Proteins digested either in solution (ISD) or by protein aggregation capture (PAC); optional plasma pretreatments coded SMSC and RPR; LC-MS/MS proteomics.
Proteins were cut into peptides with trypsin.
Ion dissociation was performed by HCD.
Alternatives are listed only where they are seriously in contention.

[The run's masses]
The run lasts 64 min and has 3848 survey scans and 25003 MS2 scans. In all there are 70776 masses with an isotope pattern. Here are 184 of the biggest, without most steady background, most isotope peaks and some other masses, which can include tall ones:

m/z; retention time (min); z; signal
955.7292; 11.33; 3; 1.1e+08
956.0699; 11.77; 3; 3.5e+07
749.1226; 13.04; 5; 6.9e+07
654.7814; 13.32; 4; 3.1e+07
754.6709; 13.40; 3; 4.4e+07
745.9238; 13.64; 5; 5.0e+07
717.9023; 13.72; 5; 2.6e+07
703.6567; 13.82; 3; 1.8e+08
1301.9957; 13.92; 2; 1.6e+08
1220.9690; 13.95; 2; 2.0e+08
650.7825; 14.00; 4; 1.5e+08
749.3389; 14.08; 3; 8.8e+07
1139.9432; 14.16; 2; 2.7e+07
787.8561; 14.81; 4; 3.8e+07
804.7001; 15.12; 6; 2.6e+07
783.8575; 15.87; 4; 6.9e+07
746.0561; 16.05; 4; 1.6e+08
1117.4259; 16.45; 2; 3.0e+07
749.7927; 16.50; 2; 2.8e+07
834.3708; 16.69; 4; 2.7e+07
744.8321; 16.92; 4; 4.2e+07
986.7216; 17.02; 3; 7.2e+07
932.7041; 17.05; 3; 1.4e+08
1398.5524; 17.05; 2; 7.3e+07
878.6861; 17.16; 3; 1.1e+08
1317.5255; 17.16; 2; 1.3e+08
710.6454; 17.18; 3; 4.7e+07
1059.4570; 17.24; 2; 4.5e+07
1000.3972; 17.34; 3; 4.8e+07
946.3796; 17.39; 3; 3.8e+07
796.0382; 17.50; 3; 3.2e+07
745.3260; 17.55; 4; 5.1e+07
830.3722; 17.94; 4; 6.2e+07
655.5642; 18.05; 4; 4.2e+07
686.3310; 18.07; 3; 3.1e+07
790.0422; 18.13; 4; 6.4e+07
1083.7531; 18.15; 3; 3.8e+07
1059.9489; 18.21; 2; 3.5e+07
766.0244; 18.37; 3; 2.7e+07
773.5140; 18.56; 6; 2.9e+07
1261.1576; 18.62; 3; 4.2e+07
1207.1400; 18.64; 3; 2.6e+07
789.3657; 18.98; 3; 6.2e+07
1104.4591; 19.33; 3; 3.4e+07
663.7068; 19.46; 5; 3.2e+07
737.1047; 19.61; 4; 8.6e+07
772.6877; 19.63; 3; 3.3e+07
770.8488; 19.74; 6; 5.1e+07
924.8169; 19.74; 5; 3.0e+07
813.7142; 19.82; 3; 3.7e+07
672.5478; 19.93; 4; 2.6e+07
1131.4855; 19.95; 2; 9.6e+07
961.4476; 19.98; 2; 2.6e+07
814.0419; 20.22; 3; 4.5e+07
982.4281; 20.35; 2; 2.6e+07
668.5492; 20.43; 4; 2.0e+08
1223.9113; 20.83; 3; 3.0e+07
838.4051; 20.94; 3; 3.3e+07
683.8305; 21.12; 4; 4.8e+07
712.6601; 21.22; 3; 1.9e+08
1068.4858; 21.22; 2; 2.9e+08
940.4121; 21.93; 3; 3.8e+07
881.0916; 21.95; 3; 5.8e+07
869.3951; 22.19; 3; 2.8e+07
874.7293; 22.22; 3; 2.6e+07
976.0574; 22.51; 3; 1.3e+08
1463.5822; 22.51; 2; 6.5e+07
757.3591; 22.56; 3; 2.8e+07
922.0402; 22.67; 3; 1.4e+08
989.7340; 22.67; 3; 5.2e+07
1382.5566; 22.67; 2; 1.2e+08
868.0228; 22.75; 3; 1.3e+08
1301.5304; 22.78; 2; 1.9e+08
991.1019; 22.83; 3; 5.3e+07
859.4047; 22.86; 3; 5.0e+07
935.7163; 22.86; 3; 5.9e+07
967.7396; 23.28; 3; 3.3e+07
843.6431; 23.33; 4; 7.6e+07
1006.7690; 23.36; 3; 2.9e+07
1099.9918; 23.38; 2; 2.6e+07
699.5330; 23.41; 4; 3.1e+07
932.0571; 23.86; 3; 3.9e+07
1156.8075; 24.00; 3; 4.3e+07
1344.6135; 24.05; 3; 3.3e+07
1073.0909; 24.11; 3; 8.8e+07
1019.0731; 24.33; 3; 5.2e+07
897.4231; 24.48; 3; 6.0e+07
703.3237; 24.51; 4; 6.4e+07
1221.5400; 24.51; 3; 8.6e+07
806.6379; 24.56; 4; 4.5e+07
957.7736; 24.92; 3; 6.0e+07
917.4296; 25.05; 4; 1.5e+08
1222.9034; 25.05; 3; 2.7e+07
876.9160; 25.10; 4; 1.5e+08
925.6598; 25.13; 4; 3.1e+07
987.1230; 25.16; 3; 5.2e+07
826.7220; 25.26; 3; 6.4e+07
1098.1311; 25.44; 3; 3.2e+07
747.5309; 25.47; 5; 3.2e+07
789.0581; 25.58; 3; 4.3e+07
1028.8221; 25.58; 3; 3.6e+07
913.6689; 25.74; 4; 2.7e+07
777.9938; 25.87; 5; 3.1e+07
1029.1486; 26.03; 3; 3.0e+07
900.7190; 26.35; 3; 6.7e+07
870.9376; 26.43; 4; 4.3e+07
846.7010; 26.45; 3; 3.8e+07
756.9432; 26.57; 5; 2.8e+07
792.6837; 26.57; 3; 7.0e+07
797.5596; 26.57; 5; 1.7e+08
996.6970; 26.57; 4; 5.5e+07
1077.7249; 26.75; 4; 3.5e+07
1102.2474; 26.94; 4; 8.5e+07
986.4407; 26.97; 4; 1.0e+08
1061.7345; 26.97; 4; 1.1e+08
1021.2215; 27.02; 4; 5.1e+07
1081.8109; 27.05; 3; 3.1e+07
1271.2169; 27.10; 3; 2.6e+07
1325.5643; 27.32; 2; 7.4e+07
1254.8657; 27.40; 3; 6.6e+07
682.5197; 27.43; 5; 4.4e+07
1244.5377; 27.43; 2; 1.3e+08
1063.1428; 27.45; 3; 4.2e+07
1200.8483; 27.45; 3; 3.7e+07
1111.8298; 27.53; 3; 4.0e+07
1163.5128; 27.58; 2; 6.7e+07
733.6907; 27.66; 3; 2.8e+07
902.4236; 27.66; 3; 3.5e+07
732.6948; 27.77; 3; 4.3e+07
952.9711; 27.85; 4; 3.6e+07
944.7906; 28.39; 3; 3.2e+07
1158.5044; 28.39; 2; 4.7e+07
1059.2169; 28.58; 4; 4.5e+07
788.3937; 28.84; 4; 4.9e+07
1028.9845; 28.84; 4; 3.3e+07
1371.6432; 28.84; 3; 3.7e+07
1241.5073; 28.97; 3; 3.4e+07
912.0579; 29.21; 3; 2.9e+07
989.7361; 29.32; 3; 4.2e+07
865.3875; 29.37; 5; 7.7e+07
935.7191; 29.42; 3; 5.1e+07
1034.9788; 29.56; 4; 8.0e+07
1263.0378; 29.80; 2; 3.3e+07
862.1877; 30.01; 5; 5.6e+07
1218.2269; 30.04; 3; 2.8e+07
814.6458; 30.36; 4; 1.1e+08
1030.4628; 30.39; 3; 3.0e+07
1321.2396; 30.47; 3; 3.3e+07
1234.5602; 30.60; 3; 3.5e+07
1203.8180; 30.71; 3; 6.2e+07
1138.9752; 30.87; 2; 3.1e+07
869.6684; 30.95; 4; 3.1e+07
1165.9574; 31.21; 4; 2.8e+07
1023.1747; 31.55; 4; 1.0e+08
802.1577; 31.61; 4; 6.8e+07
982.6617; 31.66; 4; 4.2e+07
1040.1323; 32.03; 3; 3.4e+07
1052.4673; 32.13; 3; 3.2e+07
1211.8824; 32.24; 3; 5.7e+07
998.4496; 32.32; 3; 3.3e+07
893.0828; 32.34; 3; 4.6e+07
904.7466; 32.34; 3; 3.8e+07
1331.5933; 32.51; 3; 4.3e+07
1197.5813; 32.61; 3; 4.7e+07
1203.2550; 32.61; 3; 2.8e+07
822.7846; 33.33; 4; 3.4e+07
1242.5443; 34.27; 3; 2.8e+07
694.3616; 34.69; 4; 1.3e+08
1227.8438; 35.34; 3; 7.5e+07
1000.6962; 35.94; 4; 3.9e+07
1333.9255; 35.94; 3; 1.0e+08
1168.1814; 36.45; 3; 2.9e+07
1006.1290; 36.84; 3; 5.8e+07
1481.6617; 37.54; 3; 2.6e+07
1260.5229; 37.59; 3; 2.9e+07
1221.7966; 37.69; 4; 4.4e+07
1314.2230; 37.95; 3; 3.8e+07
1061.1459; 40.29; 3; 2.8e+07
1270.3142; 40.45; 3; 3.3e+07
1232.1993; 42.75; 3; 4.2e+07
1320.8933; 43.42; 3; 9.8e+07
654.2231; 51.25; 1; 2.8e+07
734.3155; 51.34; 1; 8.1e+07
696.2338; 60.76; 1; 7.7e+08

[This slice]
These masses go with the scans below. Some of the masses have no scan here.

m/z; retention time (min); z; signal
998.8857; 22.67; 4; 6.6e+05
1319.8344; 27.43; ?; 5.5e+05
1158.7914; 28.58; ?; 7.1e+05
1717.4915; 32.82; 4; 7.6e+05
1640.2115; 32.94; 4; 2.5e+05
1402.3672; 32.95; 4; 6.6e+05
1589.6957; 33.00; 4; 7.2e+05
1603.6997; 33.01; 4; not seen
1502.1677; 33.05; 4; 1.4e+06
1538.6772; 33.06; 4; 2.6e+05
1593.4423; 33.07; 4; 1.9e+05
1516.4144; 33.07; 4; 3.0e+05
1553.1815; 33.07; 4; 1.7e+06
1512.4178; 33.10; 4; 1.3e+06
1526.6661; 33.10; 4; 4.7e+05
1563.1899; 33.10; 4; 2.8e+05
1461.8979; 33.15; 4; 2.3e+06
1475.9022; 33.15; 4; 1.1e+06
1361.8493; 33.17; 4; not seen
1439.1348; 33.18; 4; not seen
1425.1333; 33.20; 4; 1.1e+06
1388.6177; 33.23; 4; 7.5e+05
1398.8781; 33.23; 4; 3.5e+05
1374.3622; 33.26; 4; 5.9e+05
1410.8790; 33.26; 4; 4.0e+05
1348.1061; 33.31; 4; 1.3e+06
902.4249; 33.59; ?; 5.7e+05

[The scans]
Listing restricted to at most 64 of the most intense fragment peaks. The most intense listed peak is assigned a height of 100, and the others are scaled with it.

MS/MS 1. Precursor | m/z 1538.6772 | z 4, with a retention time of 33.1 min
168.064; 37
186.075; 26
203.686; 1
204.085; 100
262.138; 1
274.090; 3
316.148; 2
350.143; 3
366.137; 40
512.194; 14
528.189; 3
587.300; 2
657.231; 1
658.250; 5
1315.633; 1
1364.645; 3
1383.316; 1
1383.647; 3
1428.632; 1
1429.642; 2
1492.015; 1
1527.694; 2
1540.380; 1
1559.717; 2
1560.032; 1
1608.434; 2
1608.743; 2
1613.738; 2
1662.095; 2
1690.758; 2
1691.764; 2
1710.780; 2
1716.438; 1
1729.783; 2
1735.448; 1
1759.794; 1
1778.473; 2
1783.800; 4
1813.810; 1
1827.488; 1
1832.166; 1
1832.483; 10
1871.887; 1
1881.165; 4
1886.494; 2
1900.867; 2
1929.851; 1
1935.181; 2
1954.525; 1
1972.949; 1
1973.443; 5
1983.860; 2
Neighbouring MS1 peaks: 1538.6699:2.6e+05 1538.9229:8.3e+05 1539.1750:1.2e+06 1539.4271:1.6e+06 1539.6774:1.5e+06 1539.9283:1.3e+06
Fragment assignments: none
Proposed peptide: unidentified

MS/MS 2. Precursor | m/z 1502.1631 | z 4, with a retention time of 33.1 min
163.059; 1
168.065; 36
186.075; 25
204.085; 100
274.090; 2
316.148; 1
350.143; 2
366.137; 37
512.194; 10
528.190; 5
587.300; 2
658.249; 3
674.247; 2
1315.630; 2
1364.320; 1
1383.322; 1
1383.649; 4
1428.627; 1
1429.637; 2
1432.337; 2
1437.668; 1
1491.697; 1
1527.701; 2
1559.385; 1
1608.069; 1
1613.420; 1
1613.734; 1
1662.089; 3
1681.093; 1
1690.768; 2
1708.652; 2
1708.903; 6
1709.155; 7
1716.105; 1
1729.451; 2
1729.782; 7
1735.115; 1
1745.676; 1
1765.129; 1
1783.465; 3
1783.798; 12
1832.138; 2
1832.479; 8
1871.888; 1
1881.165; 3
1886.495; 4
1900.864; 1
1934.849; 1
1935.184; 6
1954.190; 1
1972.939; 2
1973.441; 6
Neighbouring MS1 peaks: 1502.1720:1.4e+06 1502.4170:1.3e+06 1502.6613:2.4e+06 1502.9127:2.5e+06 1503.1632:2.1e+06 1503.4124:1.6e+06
Fragment assignments: none
Proposed peptide: no reliable match

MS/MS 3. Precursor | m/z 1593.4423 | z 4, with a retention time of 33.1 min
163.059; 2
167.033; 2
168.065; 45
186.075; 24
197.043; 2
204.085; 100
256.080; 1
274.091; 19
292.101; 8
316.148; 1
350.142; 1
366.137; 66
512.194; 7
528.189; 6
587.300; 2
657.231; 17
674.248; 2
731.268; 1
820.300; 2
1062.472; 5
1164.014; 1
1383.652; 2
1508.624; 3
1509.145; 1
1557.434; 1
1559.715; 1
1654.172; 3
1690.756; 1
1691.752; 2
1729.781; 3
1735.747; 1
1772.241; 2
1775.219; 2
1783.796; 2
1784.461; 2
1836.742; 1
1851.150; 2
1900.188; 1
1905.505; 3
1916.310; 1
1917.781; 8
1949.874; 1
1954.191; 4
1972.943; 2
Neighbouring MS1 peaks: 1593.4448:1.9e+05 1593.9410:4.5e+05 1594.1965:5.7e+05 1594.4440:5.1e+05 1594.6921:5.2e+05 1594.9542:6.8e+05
Fragment assignments: none
Proposed peptide: no confident match

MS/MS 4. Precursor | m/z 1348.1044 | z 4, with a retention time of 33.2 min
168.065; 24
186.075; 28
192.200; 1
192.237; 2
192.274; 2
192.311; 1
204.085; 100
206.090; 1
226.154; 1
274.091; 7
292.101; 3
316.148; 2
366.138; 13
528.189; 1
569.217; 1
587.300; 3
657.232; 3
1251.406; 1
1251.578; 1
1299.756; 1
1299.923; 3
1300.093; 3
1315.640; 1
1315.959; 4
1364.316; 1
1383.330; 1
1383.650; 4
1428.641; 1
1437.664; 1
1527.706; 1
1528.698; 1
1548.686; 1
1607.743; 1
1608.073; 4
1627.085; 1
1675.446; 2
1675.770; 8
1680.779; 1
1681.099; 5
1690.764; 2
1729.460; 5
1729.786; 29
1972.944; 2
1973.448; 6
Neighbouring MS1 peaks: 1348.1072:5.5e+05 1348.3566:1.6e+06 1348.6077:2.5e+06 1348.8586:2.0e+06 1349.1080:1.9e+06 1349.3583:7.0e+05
Fragment assignments: none
Proposed peptide: no peptide assigned

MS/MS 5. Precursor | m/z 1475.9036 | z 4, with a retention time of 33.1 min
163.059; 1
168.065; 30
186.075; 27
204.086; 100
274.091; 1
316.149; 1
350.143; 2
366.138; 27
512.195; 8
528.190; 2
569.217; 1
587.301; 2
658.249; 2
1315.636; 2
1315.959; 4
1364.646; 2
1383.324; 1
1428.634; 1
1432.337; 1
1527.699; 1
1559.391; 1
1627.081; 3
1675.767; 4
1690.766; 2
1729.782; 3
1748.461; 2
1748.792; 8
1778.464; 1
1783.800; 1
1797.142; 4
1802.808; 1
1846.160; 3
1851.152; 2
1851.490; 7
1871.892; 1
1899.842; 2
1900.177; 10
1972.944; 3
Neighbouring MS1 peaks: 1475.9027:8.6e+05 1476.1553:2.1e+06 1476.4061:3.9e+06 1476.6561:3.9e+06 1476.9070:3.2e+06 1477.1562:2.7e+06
Fragment assignments: none
Proposed peptide: not identified

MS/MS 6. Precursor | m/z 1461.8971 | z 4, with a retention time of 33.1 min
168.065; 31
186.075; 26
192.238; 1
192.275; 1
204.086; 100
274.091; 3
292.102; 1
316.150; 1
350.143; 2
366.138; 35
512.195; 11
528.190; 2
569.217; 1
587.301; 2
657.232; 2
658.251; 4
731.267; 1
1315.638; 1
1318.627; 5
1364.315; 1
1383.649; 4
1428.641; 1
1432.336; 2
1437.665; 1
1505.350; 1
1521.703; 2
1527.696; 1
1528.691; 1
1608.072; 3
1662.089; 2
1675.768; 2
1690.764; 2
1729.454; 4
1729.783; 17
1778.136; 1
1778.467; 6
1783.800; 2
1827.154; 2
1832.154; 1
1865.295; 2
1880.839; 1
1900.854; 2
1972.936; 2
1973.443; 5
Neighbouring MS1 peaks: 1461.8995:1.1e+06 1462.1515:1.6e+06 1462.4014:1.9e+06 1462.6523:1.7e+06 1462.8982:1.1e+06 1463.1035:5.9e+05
Fragment assignments: none
Proposed peptide: unknown

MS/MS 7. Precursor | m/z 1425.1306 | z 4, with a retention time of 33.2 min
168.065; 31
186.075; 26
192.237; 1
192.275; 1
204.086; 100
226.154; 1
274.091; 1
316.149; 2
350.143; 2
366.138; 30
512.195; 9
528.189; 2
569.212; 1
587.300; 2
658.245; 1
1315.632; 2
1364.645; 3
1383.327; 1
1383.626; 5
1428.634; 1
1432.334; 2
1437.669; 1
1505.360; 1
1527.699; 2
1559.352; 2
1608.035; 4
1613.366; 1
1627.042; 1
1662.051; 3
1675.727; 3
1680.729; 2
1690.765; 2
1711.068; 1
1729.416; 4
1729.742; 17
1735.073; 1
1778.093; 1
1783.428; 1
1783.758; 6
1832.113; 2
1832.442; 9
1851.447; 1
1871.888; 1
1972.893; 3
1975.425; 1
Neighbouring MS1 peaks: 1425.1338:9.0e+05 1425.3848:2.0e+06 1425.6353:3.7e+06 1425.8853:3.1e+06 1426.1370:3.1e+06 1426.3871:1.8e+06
Fragment assignments: none
Proposed peptide: unknown

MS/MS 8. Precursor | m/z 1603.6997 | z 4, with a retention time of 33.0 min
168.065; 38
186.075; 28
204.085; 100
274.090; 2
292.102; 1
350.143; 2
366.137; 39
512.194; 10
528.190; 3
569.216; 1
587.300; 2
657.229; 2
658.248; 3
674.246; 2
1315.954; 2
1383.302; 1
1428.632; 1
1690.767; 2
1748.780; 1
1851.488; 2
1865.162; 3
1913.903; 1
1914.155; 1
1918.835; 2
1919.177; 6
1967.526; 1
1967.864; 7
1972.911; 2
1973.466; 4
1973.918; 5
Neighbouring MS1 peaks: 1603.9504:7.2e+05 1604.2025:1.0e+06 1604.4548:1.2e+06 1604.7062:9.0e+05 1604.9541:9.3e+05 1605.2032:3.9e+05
Fragment assignments: none
Proposed peptide: no confident match

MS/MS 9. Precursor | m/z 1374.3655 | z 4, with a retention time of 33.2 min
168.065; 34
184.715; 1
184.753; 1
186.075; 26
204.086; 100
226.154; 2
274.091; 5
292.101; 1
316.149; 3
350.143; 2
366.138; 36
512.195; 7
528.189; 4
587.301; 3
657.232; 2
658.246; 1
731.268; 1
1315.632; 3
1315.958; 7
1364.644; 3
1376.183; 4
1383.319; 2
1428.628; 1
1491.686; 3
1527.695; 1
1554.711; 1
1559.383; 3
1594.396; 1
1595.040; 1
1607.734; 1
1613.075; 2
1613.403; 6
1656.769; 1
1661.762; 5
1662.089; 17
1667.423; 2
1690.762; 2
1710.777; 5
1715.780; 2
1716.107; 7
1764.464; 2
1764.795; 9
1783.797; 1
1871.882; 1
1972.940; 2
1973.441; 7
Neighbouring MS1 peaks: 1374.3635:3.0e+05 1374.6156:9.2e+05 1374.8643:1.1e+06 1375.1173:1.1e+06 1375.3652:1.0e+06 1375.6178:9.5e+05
Fragment assignments: none
Proposed peptide: none found

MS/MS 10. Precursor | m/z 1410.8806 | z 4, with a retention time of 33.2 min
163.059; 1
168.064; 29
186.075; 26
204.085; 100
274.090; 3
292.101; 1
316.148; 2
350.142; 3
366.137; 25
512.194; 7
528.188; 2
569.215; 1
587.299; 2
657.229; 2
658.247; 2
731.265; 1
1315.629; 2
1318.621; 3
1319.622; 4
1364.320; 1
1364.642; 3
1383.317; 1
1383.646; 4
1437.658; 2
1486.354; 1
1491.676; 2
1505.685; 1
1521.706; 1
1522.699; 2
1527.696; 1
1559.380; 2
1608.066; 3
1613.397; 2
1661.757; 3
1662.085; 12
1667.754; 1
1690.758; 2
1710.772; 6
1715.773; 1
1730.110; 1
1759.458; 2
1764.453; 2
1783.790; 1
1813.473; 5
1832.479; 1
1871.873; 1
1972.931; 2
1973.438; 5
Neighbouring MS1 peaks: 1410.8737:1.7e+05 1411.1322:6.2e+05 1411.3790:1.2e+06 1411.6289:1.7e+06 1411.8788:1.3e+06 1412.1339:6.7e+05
Fragment assignments: none
Proposed peptide: unassigned

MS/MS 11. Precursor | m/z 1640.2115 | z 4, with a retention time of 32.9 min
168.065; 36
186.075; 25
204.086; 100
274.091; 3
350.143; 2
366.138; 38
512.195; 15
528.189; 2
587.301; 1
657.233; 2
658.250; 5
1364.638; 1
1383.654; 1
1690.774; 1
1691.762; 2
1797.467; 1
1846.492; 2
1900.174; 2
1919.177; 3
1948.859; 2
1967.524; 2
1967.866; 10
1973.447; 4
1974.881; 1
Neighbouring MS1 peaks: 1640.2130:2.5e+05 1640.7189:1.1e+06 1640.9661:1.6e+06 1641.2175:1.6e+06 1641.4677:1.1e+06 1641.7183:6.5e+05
Fragment assignments: none
Proposed peptide: no peptide assigned

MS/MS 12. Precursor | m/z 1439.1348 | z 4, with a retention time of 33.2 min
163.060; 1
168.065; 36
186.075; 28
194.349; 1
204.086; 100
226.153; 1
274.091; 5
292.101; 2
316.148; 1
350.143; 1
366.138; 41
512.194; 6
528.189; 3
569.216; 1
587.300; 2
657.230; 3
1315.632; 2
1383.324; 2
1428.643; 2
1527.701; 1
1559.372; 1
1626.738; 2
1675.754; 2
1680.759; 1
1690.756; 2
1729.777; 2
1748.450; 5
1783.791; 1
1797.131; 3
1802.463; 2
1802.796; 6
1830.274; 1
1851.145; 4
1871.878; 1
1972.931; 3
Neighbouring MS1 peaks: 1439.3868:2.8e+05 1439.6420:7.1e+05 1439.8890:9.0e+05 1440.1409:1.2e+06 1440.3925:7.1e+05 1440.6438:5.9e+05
Fragment assignments: none
Proposed peptide: no confident match

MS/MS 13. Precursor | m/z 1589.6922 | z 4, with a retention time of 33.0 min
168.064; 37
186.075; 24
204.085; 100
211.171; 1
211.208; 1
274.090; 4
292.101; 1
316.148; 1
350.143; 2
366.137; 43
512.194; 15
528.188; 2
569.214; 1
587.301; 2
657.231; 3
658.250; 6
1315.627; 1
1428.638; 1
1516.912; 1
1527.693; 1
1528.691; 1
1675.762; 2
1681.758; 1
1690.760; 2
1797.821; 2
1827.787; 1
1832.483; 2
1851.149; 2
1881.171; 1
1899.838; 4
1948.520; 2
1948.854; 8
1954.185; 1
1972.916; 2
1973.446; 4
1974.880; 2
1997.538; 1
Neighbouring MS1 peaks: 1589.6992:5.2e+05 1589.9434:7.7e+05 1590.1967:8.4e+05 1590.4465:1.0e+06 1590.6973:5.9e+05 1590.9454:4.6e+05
Fragment assignments: none
Proposed peptide: no confident match

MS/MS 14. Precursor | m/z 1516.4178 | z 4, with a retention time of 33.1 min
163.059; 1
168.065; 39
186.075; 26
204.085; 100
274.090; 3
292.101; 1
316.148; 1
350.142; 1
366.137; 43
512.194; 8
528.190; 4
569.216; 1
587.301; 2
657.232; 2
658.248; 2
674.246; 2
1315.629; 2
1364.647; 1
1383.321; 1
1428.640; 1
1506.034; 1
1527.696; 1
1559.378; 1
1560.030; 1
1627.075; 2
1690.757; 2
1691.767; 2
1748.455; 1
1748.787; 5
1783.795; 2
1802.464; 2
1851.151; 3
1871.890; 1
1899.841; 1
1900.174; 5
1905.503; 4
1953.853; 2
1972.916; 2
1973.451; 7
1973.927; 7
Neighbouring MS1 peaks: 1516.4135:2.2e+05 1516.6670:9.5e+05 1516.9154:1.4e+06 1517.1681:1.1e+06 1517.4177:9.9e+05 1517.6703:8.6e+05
Fragment assignments: none
Proposed peptide: not identified

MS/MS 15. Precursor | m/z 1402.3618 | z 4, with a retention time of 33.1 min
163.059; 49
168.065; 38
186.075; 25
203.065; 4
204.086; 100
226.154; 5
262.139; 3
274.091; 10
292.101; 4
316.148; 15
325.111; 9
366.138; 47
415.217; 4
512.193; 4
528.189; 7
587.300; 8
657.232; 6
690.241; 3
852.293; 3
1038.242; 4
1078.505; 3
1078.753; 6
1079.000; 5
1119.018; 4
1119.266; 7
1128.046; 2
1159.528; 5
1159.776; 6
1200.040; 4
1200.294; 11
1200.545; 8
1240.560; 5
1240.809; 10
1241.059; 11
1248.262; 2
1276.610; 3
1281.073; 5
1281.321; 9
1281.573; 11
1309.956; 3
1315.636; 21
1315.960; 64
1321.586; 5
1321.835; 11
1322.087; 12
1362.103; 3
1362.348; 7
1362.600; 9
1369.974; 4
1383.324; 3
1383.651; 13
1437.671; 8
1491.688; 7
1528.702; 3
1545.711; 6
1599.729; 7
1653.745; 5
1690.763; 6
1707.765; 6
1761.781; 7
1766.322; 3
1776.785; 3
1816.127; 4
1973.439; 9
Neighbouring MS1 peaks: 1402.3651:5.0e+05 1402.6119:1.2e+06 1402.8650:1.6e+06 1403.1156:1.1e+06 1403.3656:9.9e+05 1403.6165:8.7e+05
Fragment assignments: none
Proposed peptide: unidentified

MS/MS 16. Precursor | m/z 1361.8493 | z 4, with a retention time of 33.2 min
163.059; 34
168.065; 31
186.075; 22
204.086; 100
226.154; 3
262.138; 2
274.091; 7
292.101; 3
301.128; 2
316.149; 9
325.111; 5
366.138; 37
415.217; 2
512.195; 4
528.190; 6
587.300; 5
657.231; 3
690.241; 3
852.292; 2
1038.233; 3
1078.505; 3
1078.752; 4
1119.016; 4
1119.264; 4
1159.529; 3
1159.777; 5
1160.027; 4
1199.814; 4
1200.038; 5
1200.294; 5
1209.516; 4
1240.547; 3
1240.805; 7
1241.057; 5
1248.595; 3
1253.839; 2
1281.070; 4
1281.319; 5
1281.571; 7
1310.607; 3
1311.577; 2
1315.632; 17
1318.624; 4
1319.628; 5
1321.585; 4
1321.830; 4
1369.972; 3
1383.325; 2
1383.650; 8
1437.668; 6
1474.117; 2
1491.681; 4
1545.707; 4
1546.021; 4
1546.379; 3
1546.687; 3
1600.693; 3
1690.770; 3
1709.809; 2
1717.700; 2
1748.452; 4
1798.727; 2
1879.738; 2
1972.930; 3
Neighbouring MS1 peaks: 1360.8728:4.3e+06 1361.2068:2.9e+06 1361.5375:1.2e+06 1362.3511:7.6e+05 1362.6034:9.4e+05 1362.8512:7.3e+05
Fragment assignments: none
Proposed peptide: not identified

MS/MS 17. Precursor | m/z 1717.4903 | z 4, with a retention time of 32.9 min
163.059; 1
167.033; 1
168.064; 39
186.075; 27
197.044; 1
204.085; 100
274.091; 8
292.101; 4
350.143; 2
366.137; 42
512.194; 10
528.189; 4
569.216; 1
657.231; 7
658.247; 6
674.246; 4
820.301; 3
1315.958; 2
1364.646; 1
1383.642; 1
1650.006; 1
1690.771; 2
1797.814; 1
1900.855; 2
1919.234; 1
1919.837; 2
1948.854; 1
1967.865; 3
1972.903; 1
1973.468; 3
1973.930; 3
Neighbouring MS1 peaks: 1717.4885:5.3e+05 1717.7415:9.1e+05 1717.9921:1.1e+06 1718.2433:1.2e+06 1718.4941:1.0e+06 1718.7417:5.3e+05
Fragment assignments: none
Proposed peptide: none found

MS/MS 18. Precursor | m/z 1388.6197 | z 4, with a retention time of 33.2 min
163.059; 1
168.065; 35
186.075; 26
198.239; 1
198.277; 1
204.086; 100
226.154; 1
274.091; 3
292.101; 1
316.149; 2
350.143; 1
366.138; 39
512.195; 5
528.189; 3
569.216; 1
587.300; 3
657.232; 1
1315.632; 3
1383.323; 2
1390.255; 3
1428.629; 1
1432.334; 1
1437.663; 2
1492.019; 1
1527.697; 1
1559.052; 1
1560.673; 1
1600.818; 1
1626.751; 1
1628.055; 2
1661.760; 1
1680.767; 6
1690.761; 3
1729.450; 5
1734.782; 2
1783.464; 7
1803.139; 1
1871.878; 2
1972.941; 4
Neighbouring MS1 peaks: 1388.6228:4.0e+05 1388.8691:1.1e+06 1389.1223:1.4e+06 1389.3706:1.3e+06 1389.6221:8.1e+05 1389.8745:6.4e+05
Fragment assignments: none
Proposed peptide: none found

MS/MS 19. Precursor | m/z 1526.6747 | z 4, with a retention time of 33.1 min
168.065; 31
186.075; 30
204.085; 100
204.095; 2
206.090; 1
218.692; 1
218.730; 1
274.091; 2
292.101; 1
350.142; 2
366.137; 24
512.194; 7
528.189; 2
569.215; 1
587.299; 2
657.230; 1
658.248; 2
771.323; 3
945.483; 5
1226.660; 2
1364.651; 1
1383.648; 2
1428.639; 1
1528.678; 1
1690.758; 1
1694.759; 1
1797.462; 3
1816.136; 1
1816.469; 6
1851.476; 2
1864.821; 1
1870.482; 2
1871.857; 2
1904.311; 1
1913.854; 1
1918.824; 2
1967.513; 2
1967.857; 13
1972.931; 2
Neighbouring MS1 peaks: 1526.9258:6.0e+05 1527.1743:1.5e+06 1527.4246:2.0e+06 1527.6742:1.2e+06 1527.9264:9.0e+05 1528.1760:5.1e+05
Fragment assignments: none
Proposed peptide: unidentified

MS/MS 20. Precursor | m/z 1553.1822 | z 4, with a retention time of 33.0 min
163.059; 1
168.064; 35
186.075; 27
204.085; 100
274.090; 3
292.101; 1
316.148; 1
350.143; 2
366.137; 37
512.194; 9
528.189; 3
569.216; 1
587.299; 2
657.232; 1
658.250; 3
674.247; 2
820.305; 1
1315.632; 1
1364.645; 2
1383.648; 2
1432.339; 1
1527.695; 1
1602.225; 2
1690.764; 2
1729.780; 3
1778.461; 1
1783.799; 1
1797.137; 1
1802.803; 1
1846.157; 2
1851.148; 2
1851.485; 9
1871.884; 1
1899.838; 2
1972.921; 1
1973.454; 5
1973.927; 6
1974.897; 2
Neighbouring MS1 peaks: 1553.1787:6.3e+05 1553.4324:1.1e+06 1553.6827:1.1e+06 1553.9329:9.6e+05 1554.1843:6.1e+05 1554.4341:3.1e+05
Fragment assignments: none
Proposed peptide: unknown

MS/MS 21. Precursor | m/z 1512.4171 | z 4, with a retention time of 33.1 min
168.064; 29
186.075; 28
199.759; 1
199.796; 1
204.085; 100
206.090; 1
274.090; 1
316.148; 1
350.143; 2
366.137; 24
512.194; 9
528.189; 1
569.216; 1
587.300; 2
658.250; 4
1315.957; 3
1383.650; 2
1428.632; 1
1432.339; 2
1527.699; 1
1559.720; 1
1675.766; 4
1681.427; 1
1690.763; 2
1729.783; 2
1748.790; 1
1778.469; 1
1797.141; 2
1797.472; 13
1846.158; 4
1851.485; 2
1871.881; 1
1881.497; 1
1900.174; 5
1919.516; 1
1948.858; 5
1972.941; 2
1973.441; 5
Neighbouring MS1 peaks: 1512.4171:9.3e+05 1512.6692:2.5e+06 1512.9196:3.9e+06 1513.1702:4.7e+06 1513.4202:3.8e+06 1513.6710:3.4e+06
Fragment assignments: none
Proposed peptide: not identified

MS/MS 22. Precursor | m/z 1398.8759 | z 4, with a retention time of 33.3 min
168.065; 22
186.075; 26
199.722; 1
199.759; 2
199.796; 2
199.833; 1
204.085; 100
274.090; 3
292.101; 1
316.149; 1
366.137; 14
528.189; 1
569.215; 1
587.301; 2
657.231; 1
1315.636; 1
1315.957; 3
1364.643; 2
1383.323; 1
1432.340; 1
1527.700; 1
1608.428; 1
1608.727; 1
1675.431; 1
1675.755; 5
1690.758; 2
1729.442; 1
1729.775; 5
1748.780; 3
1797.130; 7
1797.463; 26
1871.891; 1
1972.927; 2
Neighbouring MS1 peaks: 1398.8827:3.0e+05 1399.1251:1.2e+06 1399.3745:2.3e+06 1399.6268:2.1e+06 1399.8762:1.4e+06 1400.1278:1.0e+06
Fragment assignments: none
Proposed peptide: unidentified

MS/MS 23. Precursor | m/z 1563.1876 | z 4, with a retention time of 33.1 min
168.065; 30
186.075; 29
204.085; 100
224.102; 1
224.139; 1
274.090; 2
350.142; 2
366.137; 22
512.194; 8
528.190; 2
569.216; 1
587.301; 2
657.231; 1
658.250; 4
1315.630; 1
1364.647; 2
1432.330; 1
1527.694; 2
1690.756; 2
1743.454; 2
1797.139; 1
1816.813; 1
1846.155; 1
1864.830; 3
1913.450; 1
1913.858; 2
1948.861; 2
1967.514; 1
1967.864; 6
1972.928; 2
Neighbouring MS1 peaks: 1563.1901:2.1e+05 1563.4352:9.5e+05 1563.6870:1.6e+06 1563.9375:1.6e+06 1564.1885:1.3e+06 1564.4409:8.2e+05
Fragment assignments: none
Proposed peptide: no confident match

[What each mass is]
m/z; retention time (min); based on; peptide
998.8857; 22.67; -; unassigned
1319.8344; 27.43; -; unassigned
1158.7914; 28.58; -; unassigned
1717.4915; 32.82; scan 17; unassigned
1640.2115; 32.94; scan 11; unassigned
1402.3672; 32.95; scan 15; unassigned
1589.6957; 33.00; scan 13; unassigned
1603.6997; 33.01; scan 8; unassigned
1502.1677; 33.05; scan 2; unassigned
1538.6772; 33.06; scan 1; unassigned
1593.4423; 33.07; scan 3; unassigned
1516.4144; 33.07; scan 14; unassigned
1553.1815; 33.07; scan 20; unassigned
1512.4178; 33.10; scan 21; unassigned
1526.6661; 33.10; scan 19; unassigned
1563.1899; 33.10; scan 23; unassigned
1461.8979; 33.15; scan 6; unassigned
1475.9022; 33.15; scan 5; unassigned
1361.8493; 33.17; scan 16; unassigned
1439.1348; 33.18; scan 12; unassigned
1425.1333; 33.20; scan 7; unassigned
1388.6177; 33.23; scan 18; unassigned
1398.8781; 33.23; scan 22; unassigned
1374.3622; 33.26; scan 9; unassigned
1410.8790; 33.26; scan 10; unassigned
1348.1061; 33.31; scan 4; unassigned
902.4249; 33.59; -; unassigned